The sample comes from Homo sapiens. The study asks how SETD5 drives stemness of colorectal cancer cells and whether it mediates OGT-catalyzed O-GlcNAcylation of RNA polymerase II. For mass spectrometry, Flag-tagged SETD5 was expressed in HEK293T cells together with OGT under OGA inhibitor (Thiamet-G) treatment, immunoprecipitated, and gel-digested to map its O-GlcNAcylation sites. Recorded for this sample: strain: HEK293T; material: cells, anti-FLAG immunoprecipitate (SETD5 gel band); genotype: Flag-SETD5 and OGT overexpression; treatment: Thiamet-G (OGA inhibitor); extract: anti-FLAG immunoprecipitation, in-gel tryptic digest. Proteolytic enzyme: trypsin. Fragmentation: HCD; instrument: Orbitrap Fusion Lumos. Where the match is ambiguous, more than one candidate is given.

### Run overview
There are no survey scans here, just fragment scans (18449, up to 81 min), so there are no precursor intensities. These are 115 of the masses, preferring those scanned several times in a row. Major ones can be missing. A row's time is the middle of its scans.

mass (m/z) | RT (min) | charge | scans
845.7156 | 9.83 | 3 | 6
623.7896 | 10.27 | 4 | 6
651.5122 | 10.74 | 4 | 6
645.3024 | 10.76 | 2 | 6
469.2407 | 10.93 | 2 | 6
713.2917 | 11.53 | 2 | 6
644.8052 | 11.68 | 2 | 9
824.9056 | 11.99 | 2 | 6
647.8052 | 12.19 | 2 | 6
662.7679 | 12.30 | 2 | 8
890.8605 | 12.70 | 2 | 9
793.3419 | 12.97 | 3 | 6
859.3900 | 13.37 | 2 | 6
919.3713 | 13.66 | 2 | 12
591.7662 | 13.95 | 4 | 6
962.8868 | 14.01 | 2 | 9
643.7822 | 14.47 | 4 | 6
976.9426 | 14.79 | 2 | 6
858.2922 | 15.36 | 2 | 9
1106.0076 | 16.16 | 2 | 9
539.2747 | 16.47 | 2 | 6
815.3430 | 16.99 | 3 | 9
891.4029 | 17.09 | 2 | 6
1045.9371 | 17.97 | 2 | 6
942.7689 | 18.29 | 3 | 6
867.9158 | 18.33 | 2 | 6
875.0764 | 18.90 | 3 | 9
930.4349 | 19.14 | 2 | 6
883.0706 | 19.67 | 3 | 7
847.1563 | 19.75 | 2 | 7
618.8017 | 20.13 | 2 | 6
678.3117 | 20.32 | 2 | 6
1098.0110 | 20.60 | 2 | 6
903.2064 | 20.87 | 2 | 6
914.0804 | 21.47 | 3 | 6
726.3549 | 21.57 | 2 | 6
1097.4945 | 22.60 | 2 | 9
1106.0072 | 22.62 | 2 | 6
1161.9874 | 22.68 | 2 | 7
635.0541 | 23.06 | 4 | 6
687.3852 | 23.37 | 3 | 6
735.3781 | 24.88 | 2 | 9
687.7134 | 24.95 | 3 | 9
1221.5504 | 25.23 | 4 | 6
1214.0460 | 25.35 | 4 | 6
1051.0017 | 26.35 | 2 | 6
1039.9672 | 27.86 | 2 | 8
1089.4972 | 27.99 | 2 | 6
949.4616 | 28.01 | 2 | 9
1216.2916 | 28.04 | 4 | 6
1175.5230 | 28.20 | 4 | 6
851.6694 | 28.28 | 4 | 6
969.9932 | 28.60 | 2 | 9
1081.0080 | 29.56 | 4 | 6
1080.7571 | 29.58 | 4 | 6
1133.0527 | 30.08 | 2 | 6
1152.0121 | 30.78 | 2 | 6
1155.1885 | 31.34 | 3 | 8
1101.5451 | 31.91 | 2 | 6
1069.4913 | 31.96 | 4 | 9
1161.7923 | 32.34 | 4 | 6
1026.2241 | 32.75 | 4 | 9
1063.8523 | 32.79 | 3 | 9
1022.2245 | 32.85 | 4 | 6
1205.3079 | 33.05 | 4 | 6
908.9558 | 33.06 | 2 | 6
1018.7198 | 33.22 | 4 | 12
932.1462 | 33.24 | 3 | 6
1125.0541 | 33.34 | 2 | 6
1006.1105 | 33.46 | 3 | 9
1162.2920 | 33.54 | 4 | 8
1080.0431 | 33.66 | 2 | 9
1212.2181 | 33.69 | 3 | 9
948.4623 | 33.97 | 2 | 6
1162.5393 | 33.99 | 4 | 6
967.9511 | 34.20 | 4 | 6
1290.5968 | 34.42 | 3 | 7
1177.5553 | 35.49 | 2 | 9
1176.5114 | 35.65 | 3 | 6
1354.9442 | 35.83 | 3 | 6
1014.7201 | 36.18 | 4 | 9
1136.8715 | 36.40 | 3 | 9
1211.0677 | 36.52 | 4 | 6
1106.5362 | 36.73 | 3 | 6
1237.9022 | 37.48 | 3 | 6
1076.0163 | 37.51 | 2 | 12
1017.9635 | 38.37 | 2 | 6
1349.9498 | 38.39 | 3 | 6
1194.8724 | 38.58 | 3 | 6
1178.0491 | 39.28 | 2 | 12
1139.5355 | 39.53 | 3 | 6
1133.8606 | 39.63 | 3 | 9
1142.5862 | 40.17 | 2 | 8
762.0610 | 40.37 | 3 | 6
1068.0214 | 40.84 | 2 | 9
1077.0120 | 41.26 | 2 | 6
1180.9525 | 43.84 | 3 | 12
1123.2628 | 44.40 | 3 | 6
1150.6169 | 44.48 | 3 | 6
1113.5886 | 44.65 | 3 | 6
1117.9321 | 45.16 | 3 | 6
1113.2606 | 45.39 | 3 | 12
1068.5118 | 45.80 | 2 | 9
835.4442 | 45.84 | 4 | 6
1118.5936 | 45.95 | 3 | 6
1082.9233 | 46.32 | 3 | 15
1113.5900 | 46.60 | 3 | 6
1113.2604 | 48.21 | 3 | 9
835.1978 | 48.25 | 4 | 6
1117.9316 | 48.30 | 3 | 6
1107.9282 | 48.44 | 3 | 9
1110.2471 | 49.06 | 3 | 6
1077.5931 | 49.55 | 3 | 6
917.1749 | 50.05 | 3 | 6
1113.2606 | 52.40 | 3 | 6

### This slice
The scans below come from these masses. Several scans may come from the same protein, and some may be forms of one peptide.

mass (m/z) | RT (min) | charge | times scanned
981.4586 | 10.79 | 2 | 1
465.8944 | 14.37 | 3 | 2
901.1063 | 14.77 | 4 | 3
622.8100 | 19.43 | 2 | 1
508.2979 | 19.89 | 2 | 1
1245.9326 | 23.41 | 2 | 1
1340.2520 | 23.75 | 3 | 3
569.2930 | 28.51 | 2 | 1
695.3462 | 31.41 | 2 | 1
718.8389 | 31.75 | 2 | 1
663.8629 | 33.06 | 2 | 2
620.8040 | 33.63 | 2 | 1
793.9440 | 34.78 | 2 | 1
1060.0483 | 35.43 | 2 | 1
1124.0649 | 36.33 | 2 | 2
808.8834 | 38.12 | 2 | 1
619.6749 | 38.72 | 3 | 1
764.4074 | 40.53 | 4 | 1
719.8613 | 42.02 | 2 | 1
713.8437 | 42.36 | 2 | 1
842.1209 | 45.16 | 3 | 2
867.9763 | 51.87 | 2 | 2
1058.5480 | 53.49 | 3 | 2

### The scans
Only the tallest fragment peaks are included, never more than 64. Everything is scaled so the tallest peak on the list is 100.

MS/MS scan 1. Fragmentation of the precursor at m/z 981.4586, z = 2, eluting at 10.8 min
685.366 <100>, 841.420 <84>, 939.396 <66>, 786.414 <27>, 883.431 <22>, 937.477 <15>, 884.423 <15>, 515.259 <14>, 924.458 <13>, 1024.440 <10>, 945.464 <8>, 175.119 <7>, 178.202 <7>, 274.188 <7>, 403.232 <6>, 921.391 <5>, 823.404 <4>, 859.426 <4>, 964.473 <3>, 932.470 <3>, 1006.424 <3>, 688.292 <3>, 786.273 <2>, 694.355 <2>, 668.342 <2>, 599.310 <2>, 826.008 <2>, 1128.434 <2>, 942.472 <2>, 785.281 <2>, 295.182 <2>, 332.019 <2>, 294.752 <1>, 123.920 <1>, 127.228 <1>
Annotated peaks: -
Best hit: no peptide assigned

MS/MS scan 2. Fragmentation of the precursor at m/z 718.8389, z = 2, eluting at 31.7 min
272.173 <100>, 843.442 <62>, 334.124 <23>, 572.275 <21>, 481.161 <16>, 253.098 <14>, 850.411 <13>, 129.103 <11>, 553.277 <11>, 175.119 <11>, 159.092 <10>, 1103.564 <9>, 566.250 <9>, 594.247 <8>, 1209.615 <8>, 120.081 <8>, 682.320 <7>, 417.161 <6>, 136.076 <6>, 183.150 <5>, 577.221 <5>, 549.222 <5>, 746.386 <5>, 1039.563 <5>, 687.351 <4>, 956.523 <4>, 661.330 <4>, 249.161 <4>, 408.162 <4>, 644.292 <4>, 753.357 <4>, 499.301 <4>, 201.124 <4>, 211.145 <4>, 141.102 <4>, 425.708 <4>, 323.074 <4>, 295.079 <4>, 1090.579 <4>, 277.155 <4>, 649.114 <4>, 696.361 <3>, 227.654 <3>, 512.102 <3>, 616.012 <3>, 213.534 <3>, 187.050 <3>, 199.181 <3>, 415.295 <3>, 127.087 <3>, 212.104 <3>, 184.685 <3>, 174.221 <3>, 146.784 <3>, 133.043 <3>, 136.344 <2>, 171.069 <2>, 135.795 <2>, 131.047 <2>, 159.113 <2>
Annotated peaks:
  175.119 y1+
  272.173 y2+
  746.386 y6+
  843.442 y7+
  956.523 y8+
  1103.564 y9+
  334.124 b2+
  481.161 b3+
  594.247 b4+
  1039.563 y9-CH4SO+
  417.161 b3-CH4SO+
  566.250 a4+
  183.150 internal IP-CO
  211.145 internal IP
  295.079 internal M(+15.99)M(+15.99)
  408.162 internal M(+15.99)M(+15.99)I
  572.275 internal PPYVD
  136.076 Imm-Y
  159.092 Imm-W
Best hit: WM(+15.99)M(+15.99)IPPYVDPR
Probability: 0.98
Protein: Protein PRRC2A (PRRC2A, P48634)

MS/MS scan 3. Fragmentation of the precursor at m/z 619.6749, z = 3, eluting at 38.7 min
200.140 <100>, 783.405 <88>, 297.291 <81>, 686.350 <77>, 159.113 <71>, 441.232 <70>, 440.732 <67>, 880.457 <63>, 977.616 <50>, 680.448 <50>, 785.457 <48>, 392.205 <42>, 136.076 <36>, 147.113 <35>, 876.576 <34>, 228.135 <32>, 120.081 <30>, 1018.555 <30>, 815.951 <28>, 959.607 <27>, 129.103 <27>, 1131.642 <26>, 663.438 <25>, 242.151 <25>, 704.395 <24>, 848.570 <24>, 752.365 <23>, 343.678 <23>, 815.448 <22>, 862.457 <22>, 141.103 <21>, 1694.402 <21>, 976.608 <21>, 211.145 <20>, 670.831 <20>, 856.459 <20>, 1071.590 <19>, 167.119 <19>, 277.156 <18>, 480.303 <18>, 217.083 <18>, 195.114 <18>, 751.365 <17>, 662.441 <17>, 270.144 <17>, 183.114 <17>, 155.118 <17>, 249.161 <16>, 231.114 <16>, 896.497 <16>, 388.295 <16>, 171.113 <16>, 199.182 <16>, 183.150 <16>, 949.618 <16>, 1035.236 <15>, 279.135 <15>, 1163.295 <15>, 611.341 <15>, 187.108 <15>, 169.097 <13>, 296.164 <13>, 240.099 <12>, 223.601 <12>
Annotated peaks:
  147.113 y1+
  388.295 y3+
  704.395 y6+
  1018.555 y9+
  1131.642 y10+
  815.448 y14++
  228.135 b2+
  129.103 y1-H2O+
  200.140 a2+
  815.951 y14++ isotope
Best hit: NLLQEQLNSLSNDIKK
Probability: 0.90
Protein: WD repeat-containing protein 11 (WDR11, Q9BZH6)

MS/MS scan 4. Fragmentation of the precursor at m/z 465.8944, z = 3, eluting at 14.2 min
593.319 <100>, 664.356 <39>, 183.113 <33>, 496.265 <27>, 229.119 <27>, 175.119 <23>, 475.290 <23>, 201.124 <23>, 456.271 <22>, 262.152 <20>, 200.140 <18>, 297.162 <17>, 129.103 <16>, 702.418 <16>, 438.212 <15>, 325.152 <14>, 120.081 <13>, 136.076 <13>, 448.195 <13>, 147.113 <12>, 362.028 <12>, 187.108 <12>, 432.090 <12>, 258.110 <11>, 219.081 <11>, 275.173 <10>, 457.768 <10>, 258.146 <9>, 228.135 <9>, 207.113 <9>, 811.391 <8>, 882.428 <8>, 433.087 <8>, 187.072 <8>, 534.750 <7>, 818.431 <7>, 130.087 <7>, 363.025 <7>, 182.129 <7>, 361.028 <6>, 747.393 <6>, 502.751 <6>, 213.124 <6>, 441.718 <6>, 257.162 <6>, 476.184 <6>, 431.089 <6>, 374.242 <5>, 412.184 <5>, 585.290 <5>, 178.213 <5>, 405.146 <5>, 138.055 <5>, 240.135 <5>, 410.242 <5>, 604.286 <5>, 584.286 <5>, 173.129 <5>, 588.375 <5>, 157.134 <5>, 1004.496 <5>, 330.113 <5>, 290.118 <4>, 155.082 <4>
Annotated peaks:
  175.119 y1+
  496.265 y4+
  593.319 y5+
  297.162 y5++
  664.356 y6+
  811.391 y7+
  882.428 y8+
  441.718 y8++
  534.750 y10++
  584.286 y11++
  229.119 b2+
  585.290 b6+
  747.393 y7-CH4SO+
  818.431 y8-CH4SO+
  1004.496 y10-CH4SO+
  502.751 y10-CH4SO++
  201.124 a2+
  258.110 internal GEA
  290.118 internal AM(+15.99)A
  405.146 internal GEAM(+15.99)
Best hit: LDVGEAM(+15.99)APPSHR
Probability: 0.99
Protein: Proline-, glutamic acid- and leucine-rich protein 1 (PELP1, Q8IZL8)

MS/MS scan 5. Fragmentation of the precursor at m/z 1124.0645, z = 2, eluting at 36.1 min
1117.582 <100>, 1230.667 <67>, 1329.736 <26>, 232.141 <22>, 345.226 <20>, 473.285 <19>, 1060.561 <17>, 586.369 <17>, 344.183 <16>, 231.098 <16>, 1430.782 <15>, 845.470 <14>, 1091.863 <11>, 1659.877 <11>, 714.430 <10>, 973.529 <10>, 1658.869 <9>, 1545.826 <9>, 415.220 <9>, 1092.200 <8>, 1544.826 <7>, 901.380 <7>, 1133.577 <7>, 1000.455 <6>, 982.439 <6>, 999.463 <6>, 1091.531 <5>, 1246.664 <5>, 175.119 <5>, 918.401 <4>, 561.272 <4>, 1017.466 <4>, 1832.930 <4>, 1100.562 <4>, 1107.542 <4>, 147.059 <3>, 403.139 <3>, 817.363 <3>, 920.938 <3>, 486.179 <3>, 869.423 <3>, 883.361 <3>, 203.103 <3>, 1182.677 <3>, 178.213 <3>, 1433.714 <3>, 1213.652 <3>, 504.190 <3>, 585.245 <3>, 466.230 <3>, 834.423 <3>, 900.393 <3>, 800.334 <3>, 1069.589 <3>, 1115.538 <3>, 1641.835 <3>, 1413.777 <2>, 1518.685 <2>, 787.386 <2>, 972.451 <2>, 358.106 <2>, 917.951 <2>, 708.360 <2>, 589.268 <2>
Annotated peaks: -
Best hit: no peptide assigned
Part of the spectrum fits: TELAC(+57.02)NNTVIGSQM(+15.99)QLQLGR/2 at m/z 1125.05, with y1+ 175.119, b2+ 231.098, y2+ 232.141, b3+ 344.183, y3+ 345.226, b4+ 415.220, y4+ 473.285, y5+ 586.369, y6+ 714.430, y10+ 1133.577, y11+ 1246.664

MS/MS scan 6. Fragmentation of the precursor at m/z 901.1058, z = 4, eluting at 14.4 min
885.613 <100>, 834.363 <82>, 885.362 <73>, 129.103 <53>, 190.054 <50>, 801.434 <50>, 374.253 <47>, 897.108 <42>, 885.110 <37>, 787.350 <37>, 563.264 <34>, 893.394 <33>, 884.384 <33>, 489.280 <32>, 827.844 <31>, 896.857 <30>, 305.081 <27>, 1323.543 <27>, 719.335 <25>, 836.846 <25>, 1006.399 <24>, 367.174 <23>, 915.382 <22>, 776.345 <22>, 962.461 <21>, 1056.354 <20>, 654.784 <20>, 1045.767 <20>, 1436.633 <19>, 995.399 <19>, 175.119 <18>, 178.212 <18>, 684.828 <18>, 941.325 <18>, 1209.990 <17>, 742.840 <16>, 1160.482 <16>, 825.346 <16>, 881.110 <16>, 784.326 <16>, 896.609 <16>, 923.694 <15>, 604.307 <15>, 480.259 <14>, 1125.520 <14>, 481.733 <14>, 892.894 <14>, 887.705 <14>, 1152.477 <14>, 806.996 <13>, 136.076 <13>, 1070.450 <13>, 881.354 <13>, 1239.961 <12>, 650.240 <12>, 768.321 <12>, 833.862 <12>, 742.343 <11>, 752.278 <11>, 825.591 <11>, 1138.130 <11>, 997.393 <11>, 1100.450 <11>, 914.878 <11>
Annotated peaks: -
Best hit: no peptide assigned

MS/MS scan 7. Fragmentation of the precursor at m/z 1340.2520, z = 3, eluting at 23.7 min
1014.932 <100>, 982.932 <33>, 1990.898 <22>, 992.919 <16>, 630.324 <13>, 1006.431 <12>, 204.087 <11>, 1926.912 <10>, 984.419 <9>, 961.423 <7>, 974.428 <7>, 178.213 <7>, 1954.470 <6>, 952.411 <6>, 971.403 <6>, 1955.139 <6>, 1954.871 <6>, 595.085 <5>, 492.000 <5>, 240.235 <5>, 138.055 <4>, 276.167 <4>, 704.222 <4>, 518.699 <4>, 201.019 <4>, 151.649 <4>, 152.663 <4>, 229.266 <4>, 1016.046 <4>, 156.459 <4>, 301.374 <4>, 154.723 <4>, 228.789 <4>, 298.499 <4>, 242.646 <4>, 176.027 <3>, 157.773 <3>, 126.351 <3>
Annotated peaks: -
Best hit: unassigned

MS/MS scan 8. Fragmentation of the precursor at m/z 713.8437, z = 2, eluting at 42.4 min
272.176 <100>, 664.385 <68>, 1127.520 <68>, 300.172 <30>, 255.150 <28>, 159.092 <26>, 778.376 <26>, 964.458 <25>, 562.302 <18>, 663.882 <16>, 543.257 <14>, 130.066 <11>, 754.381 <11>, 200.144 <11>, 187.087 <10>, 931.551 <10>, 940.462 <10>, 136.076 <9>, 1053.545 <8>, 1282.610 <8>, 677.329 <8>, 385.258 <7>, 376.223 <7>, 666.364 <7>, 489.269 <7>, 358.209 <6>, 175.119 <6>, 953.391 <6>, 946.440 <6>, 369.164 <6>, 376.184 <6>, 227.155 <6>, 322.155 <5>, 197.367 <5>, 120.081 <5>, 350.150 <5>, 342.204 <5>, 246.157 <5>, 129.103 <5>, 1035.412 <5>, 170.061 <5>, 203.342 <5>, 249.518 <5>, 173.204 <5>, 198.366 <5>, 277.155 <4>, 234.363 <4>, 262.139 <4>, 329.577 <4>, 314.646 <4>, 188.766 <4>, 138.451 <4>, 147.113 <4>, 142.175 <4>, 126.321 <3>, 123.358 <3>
Annotated peaks:
  147.113 y1+
  376.223 y3+
  562.302 y4+
  677.329 y5+
  778.376 y6+
  964.458 y7+
  1127.520 y8+
  300.172 b2+
  129.103 y1-H2O+
  358.209 y3-H2O+
  946.440 y7-H2O+
  272.176 a2+
  277.155 internal IY
  322.155 internal YW-CO
  350.150 internal YW
  136.076 Imm-Y
  159.092 Imm-W
Best hit: WIYWTDWQTK
Probability: 0.99
Protein: Low-density lipoprotein receptor-related protein 4 (LRP4, O75096)

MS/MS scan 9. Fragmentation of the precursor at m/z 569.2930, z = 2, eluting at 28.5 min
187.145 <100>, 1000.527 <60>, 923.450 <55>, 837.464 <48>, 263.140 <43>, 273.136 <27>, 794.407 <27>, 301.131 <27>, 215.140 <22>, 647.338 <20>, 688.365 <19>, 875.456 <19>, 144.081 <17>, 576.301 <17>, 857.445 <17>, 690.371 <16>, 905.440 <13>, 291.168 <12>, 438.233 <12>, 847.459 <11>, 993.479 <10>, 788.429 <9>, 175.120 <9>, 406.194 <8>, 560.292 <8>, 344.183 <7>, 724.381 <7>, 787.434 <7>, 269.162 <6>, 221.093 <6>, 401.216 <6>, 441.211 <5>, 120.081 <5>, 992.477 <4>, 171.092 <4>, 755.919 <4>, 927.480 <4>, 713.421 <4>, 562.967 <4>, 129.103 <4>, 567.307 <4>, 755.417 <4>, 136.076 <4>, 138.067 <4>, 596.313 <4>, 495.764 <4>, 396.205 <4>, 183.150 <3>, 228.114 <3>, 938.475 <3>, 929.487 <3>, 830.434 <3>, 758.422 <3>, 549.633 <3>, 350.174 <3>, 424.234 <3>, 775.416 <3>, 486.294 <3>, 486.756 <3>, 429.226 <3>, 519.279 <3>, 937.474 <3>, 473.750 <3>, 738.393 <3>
Annotated peaks:
  291.168 y3+
  406.194 y4+
  519.279 y5+
  576.301 y6+
  647.338 y7+
  794.407 y8+
  923.450 y9+
  215.140 b2+
  344.183 b3+
  129.103 y1-H2O+
  905.440 y9-H2O+
  187.145 a2+
  560.292 p-H2O++
  120.081 Imm-F
Best hit: TIEFAGLDGSK
Probability: 0.99
Protein: Low-density lipoprotein receptor-related protein 4 (LRP4, O75096)

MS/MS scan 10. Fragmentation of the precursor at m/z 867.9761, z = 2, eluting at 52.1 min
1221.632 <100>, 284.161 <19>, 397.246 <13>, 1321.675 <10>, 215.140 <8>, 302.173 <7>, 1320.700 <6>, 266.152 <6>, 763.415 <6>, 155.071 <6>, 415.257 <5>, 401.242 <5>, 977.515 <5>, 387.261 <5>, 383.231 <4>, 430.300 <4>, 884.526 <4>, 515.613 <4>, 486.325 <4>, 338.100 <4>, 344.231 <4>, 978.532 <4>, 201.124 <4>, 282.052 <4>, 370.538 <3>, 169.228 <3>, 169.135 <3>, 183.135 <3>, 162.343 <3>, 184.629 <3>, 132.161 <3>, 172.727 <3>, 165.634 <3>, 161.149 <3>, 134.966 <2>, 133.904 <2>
Annotated peaks:
  763.415 y6+
  977.515 y8+
  1221.632 y10+
  1320.700 y11+
  215.140 b2+
  302.173 b3+
  415.257 b4+
  284.161 b3-H2O+
  397.246 b4-H2O+
  387.261 a4+
  201.124 internal SL
  401.242 internal TSLV
Best hit: LTSLVPFVDAFQLER
Probability: 0.90
Protein: Eukaryotic translation initiation factor 3 subunit A (EIF3A, Q14152)

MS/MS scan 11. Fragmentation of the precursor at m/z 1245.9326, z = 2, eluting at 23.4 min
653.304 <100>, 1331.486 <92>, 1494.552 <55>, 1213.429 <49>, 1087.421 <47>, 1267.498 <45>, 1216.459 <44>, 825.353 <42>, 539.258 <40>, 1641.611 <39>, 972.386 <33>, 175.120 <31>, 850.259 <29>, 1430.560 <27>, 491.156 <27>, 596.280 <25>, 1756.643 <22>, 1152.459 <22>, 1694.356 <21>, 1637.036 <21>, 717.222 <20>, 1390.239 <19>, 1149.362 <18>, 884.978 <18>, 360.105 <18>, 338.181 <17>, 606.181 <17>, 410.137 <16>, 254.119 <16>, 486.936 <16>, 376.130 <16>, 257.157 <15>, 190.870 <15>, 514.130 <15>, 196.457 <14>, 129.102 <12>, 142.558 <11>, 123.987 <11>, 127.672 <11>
Annotated peaks:
  175.120 y1+
  338.181 y2+
  539.258 y5+
  596.280 y6+
  653.304 y7+
  825.353 y9+
  972.386 y10+
  1087.421 y11+
  1216.459 y12+
  1331.486 y13+
  1494.552 y14+
  1641.611 y15+
  1756.643 y16+
  376.130 b4+
  491.156 b5+
  606.181 b6+
  850.259 b8+
  1152.459 y12-CH4SO+
  1430.560 y14-CH4SO+
  717.222 b7-H2O+
  360.105 internal DDE
Best hit: GGM(+15.99)NDDEDFYDEDM(+15.99)GDGGGGSYR
Probability: 0.99
Protein: Zinc finger CCCH domain-containing protein 4 (ZC3H4, Q9UPT8)

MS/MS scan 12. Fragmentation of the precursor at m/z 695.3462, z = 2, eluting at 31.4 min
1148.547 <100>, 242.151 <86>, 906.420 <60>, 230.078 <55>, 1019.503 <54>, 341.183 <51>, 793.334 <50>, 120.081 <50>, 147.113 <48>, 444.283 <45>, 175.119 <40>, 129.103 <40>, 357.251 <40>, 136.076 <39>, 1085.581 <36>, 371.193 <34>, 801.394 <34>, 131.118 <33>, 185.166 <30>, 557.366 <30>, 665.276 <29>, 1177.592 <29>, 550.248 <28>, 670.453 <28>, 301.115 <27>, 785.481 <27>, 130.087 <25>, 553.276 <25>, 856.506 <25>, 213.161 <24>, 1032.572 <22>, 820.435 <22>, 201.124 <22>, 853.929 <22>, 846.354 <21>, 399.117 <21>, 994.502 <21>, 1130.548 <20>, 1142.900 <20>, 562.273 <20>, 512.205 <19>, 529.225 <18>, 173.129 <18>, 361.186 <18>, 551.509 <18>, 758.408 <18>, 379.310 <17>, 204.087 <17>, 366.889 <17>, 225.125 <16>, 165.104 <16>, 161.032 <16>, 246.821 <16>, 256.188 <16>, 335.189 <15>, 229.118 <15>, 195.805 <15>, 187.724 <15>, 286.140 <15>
Annotated peaks:
  147.113 y1+
  550.248 y4+
  665.276 y5+
  793.334 y6+
  906.420 y7+
  1019.503 y8+
  1148.547 y9+
  242.151 b2+
  371.193 b3+
  129.103 y1-H2O+
  130.087 y1-NH3+
  225.125 b2-NH3+
Best hit: LQELLQDC(+57.02)GWK
Probability: 0.99
Protein: Separin (ESPL1, Q14674)

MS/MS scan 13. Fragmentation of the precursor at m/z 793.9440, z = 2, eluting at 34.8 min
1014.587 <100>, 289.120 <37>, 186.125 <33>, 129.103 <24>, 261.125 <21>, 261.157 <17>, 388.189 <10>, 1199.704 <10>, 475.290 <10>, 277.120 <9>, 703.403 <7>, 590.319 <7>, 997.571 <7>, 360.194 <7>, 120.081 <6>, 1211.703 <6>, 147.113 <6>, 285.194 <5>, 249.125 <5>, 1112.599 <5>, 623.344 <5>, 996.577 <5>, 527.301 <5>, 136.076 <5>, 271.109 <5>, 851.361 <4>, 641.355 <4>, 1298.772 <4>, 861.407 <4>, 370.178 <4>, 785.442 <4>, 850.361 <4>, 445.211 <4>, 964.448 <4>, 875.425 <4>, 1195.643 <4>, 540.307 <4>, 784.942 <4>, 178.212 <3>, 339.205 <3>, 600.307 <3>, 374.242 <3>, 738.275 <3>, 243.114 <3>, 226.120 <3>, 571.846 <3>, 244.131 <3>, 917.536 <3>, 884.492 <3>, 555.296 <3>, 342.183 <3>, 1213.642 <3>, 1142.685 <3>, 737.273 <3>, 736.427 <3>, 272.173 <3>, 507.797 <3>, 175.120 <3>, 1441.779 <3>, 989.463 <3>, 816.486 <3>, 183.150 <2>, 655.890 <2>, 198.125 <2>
Annotated peaks:
  147.113 y1+
  261.157 y2+
  374.242 y3+
  590.319 y5+
  703.403 y6+
  816.486 y7+
  884.492 b9+
  997.571 b10+
  1213.642 b12+
  129.103 y1-H2O+
  244.131 y2-NH3+
  1195.643 b12-H2O+
  784.942 p-H2O++
  785.442 p-NH3++
Best hit: AQVANLSSLLSELNK
Probability: 0.90
Protein: Angiopoietin-related protein 7 (ANGPTL7, O43827)

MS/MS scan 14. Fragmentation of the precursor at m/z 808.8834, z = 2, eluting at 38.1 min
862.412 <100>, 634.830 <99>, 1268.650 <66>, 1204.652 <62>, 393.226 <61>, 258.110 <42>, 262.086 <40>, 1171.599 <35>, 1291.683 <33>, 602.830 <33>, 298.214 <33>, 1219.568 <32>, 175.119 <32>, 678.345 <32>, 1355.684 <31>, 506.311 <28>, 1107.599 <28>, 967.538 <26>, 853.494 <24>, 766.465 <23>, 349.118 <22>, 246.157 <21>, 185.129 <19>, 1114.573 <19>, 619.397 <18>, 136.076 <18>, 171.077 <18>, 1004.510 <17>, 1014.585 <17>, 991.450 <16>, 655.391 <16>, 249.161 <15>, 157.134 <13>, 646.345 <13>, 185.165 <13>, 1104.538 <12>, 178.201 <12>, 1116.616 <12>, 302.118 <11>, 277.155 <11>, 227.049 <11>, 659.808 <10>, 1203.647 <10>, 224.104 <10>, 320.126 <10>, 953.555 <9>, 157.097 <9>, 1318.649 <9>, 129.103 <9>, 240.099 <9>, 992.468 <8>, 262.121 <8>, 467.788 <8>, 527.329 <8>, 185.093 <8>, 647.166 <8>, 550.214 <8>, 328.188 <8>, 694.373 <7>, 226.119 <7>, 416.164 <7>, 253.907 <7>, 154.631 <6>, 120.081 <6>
Annotated peaks:
  175.119 y1+
  246.157 y2+
  393.226 y3+
  506.311 y4+
  619.397 y5+
  766.465 y6+
  853.494 y7+
  967.538 y8+
  1114.573 y9+
  1171.599 y10+
  1268.650 y11+
  634.830 y11++
  1355.684 y12+
  678.345 y12++
  262.086 b2+
  349.118 b3+
  1107.599 y10-CH4SO+
  1204.652 y11-CH4SO+
  602.830 y11-CH4SO++
  1291.683 y12-CH4SO+
  646.345 y12-CH4SO++
  157.097 internal SP-CO
  185.093 internal SP
  302.118 internal PGM(+15.99)
  416.164 internal PGM(+15.99)N
  120.081 Imm-F
Best hit: TC(+57.02)SPGM(+15.99)NSFLIFAR
Probability: 0.99
Protein: Low-density lipoprotein receptor-related protein 4 (LRP4, O75096)

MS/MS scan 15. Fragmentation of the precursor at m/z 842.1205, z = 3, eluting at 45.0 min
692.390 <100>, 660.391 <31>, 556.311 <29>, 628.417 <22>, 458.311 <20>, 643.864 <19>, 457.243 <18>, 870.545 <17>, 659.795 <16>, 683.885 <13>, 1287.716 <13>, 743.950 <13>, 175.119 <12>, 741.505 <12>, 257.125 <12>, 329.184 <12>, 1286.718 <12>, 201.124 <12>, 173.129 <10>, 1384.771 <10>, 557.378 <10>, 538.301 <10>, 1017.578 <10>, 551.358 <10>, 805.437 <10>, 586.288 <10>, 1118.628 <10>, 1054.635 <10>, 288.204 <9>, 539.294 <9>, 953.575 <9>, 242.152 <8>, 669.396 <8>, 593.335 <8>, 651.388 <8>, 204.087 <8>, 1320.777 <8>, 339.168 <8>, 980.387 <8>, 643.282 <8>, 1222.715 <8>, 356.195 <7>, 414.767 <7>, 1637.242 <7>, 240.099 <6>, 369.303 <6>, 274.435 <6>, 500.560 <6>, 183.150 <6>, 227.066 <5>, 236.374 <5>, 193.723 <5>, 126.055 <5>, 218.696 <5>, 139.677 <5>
Annotated peaks:
  175.119 y1+
  288.204 y2+
  458.311 y4+
  557.378 y5+
  628.417 y6+
  741.505 y7+
  870.545 y8+
  1017.578 y9+
  1118.628 y10+
  1286.718 y12+
  643.864 y12++
  692.390 y13++
  201.124 b2+
  329.184 b3+
  457.243 b4+
  556.311 b5+
  669.396 b6+
  1054.635 y10-CH4SO+
  1222.715 y12-CH4SO+
  660.391 y13-CH4SO++
  538.301 b5-H2O+
  651.388 b6-H2O+
  173.129 a2+
  242.152 internal IQ
  257.125 internal QQ
  356.195 internal QQV
  643.282 internal PPATM(+15.99)E
  1287.716 y12+ isotope
Best hit: SIQQVLQTQDPPATM(+15.99)ELAVAVLR
Probability: 0.99
Protein: Proline-, glutamic acid- and leucine-rich protein 1 (PELP1, Q8IZL8)

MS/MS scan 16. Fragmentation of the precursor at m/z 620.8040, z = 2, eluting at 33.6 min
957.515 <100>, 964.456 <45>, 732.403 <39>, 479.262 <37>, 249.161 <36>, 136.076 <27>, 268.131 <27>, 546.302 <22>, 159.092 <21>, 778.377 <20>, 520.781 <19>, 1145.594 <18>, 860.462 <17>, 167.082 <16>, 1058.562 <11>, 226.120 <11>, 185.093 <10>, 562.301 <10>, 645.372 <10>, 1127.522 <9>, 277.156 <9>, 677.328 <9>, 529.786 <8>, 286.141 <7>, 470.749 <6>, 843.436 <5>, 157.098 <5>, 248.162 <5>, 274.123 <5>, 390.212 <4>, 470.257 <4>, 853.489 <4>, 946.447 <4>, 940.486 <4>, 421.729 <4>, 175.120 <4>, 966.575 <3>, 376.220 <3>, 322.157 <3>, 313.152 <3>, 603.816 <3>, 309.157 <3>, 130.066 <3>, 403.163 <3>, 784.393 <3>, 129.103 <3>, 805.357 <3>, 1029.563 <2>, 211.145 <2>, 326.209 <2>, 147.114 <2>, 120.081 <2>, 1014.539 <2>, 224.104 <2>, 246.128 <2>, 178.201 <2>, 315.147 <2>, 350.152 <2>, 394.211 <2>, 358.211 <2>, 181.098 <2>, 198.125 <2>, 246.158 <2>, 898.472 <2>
Compared with scan 8, this peptide measures about 186.08 Da lighter. The peaks in common include scan 8's y1+, y3+, y4+, y5+, y6+, y7+ and y8+.
Annotated peaks:
  147.114 y1+
  248.162 y2+
  376.220 y3+
  562.301 y4+
  677.328 y5+
  778.377 y6+
  964.456 y7+
  1127.522 y8+
  277.156 b2+
  129.103 y1-H2O+
  358.211 y3-H2O+
  946.447 y7-H2O+
  249.161 a2+
  403.163 internal WTD
  136.076 Imm-Y
  159.092 Imm-W
Best hit: IYWTDWQTK
Probability: 0.99
Protein: Low-density lipoprotein receptor-related protein 4 (LRP4, O75096)

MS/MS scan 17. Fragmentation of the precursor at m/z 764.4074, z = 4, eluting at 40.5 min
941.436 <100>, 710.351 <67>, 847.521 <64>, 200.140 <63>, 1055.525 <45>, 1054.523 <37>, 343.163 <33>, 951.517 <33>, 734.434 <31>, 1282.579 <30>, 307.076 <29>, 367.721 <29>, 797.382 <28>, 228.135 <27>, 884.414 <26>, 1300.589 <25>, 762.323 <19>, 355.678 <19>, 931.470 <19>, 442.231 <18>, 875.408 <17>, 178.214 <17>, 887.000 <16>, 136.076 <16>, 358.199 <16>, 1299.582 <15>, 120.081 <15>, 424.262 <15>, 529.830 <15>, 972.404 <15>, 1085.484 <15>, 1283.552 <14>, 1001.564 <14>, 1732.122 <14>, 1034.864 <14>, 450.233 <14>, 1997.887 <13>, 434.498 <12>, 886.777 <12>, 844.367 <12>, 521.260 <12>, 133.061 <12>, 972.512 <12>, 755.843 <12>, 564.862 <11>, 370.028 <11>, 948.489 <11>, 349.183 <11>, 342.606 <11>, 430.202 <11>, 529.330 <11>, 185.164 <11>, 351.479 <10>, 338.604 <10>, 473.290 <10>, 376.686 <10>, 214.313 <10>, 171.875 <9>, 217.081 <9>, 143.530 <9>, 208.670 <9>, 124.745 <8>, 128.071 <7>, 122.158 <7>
Annotated peaks:
  349.183 y3+
  450.233 y4+
  710.351 y6+
  355.678 y6++
  797.382 y7+
  884.414 y8+
  941.436 y9+
  1054.523 y10+
  734.434 b6+
  367.721 b6++
  847.521 b7+
  424.262 b7++
  529.330 b9++
  887.000 b16++
  951.517 b17++
  200.140 internal VQ-CO
  228.135 internal VQ
  136.076 Imm-Y
  1055.525 y10+ isotope
Best hit: RLHDLVLPLVM(+15.99)GVQQGEVLGSSPYTSSR
Probability: 0.90
Protein: Proline-, glutamic acid- and leucine-rich protein 1 (PELP1, Q8IZL8)

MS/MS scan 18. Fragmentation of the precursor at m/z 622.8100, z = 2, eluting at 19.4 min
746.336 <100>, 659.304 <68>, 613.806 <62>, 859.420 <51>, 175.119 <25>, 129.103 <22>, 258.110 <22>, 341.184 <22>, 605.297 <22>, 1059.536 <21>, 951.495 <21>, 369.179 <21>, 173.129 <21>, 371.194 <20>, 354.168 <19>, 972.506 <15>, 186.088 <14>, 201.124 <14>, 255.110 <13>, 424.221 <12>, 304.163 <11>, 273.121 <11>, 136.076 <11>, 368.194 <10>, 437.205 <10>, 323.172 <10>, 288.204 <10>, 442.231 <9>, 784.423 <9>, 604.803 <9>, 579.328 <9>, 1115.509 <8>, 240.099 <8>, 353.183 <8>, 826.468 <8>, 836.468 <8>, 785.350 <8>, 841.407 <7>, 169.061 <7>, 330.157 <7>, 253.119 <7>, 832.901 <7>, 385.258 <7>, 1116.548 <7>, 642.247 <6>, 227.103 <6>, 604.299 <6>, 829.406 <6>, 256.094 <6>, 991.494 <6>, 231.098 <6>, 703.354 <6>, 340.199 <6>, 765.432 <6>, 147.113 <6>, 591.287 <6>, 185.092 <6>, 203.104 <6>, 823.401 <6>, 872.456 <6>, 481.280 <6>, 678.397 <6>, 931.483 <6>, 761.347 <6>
Annotated peaks:
  175.119 y1+
  304.163 y2+
  659.304 y5+
  330.157 y5++
  746.336 y6+
  859.420 y7+
  972.506 y8+
  1059.536 y9+
  1116.548 y10+
  186.088 b2+
  273.121 b3+
  841.407 y7-H2O+
  169.061 b2-NH3+
  255.110 b3-H2O+
  256.094 b3-NH3+
  368.194 b4-H2O+
  369.179 b4-NH3+
  481.280 b5-H2O+
  613.806 p-H2O++
  173.129 internal SL-CO
  185.092 internal SP
  201.124 internal SL
  227.103 internal PE
Best hit: QGSLLSPEEER
Probability: 0.99
Protein: Kinesin-like protein KIF7 (KIF7, Q2M1P5)

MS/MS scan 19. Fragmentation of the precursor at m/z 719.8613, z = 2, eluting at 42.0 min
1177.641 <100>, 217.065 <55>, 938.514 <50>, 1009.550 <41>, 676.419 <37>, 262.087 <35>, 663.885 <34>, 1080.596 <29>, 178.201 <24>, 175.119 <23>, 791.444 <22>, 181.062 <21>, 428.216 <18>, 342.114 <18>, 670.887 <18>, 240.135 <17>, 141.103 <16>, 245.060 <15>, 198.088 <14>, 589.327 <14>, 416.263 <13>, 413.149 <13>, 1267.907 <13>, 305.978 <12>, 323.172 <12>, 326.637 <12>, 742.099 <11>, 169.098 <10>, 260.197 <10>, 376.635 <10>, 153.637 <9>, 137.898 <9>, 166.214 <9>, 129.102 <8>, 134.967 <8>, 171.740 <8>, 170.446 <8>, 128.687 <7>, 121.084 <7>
Annotated peaks:
  175.119 y1+
  416.263 y3+
  676.419 y5+
  791.444 y6+
  938.514 y7+
  1009.550 y8+
  1080.596 y9+
  1177.641 y10+
  589.327 y10++
  262.087 b2+
  198.088 b2-CH4SO+
  245.060 b2-NH3+
  342.114 b3-NH3+
  413.149 b4-NH3+
  141.103 internal PA-CO
  169.098 internal PA
  240.135 internal PAA
Best hit: M(+15.99)NPAAFDFLLQR
Probability: 0.99
Protein: DNA polymerase epsilon catalytic subunit A (POLE, Q07864)

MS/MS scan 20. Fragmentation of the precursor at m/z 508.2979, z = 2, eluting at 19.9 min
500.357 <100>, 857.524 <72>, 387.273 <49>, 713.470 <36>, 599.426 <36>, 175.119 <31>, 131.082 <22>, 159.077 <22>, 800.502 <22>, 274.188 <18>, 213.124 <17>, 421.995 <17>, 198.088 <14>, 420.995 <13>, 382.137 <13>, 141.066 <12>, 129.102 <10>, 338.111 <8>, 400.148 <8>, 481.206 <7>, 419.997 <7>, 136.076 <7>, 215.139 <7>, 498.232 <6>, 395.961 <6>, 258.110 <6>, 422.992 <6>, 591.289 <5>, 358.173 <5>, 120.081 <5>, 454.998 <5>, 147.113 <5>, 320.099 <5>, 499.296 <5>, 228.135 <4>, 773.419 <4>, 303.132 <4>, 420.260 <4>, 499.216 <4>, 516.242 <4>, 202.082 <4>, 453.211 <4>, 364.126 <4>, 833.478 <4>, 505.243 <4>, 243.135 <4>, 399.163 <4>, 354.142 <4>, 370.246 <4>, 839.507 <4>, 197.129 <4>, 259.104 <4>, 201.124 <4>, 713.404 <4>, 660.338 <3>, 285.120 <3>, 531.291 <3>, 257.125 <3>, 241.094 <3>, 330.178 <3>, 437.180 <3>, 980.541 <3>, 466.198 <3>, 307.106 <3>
Annotated peaks:
  175.119 y1+
  274.188 y2+
  387.273 y3+
  500.357 y4+
  599.426 y5+
  713.470 y6+
  800.502 y7+
  857.524 y8+
  159.077 b2+
  303.132 b4+
  516.242 b6+
  370.246 y3-NH3+
  839.507 y8-H2O+
  420.260 y8-H2O++
  141.066 b2-H2O+
  198.088 b3-H2O+
  285.120 b4-H2O+
  399.163 b5-H2O+
  400.148 b5-NH3+
  498.232 b6-H2O+
  499.216 b6-NH3+
  131.082 a2+
  499.296 p-H2O++
  202.082 internal SN
  241.094 internal GSN-H2O
  259.104 internal GSN
  358.173 internal GSNV
Best hit: GTGSNVILVR
Probability: 0.99
Protein: Low-density lipoprotein receptor-related protein 4 (LRP4, O75096)

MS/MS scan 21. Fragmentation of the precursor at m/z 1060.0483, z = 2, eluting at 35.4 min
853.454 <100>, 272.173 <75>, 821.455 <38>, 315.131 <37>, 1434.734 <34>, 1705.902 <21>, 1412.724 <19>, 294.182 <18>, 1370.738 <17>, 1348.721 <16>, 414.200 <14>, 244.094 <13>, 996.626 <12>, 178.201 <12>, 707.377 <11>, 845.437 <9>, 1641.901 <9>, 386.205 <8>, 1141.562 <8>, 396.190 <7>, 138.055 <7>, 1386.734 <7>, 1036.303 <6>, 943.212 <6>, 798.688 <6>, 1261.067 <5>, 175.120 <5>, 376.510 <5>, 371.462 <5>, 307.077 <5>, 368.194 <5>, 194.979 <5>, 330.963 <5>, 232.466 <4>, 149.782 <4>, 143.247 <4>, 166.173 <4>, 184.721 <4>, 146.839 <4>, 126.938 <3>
Annotated peaks:
  175.120 y1+
  272.173 y2+
  1412.724 y13+
  1705.902 y16+
  853.454 y16++
  244.094 b2+
  315.131 b3+
  414.200 b4+
  707.377 b7+
  1348.721 y13-CH4SO+
  1641.901 y16-CH4SO+
  821.455 y16-CH4SO++
  396.190 b4-H2O+
  386.205 a4+
  294.182 internal VPP
Best hit: QDAVPPVPAALQSM(+15.99)PTLDPR
Probability: 0.90
Protein: Zinc finger CCCH domain-containing protein 4 (ZC3H4, Q9UPT8)

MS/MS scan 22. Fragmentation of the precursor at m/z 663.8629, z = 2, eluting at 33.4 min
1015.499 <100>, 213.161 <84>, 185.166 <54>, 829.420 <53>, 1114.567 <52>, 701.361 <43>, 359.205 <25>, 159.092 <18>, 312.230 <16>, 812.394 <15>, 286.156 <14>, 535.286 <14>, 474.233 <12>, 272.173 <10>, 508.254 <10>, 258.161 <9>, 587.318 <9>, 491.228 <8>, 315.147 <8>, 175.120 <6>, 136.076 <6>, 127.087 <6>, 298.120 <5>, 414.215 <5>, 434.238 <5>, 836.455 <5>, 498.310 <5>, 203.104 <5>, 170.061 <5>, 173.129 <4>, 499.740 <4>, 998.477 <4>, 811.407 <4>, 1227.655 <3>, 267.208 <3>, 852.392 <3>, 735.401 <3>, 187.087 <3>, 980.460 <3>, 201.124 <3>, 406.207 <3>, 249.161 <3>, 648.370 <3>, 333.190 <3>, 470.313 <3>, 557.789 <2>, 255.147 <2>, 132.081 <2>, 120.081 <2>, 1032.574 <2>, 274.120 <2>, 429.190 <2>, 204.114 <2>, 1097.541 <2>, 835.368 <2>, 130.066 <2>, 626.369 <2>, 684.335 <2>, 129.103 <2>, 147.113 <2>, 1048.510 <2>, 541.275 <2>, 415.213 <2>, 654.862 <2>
Annotated peaks:
  175.120 y1+
  272.173 y2+
  359.205 y3+
  474.233 y4+
  587.318 y5+
  701.361 y6+
  829.420 y7+
  415.213 y7++
  1015.499 y8+
  508.254 y8++
  1114.567 y9+
  557.789 y9++
  1227.655 y10+
  213.161 b2+
  312.230 b3+
  498.310 b4+
  626.369 b5+
  255.147 y2-NH3+
  684.335 y6-NH3+
  811.407 y7-H2O+
  812.394 y7-NH3+
  406.207 y7-H2O++
  998.477 y8-NH3+
  499.740 y8-NH3++
  1097.541 y9-NH3+
  185.166 a2+
  470.313 a4+
  654.862 p-H2O++
  258.161 internal VW-CO
  286.156 internal VW
  315.147 internal WQ
  414.215 internal VWQ
  429.190 internal WQN
  159.092 Imm-W
Best hit: VLVWQNLDSPR
Probability: 0.99
Protein: Low-density lipoprotein receptor-related protein 4 (LRP4, O75096)

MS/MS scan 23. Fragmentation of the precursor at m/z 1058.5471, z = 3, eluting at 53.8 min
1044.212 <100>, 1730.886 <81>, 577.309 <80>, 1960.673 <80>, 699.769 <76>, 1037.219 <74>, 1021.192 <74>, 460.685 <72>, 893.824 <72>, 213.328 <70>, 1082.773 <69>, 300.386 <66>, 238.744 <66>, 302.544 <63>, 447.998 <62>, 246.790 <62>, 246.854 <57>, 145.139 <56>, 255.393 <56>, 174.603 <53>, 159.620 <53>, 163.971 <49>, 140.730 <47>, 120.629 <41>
Annotated peaks: -
Best hit: unassigned

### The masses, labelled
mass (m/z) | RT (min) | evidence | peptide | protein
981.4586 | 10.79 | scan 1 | no label | -
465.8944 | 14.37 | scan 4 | LDVGEAM(+15.99)APPSHR | PELP1
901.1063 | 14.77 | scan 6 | no label | -
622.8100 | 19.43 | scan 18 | QGSLLSPEEER | KIF7
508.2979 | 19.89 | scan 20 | GTGSNVILVR | LRP4
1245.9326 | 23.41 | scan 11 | GGM(+15.99)NDDEDFYDEDM(+15.99)GDGGGGSYR | ZC3H4
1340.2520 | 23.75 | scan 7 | no label | -
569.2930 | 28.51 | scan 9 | TIEFAGLDGSK | LRP4
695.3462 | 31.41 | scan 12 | LQELLQDC(+57.02)GWK | ESPL1
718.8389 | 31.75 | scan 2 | WM(+15.99)M(+15.99)IPPYVDPR | PRRC2A
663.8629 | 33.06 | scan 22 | VLVWQNLDSPR | LRP4
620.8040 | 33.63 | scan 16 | IYWTDWQTK | LRP4
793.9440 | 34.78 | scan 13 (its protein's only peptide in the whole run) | AQVANLSSLLSELNK | ANGPTL7 (rests on one peptide)
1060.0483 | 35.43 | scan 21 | QDAVPPVPAALQSM(+15.99)PTLDPR | ZC3H4
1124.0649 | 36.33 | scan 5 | no label | -
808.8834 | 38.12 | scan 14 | TC(+57.02)SPGM(+15.99)NSFLIFAR | LRP4
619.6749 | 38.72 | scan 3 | NLLQEQLNSLSNDIKK | WDR11
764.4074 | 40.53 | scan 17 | RLHDLVLPLVM(+15.99)GVQQGEVLGSSPYTSSR | PELP1
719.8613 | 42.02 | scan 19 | M(+15.99)NPAAFDFLLQR | POLE
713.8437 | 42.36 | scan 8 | WIYWTDWQTK | LRP4
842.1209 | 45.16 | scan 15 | SIQQVLQTQDPPATM(+15.99)ELAVAVLR | PELP1
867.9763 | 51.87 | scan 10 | LTSLVPFVDAFQLER | EIF3A
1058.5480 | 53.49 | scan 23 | no label | -

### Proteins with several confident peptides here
- Scans 4, 15 and 17: 3 peptides of Proline-, glutamic acid- and leucine-rich protein 1 (PELP1, Q8IZL8). These scans cover residues 134-156, 499-511 and 547-574 of its 1130 residues.
- Scans 8, 9, 14, 16, 20 and 22: 6 peptides of Low-density lipoprotein receptor-related protein 4 (LRP4, O75096). These scans cover residues 926-936, 958-966, 1042-1055, 1160-1170, 1281-1290 and 1568-1577 of its 1905 residues.
- Scans 11 and 21: 2 peptides of Zinc finger CCCH domain-containing protein 4 (ZC3H4, Q9UPT8). These scans cover residues 355-377 and 992-1011 of its 1303 residues.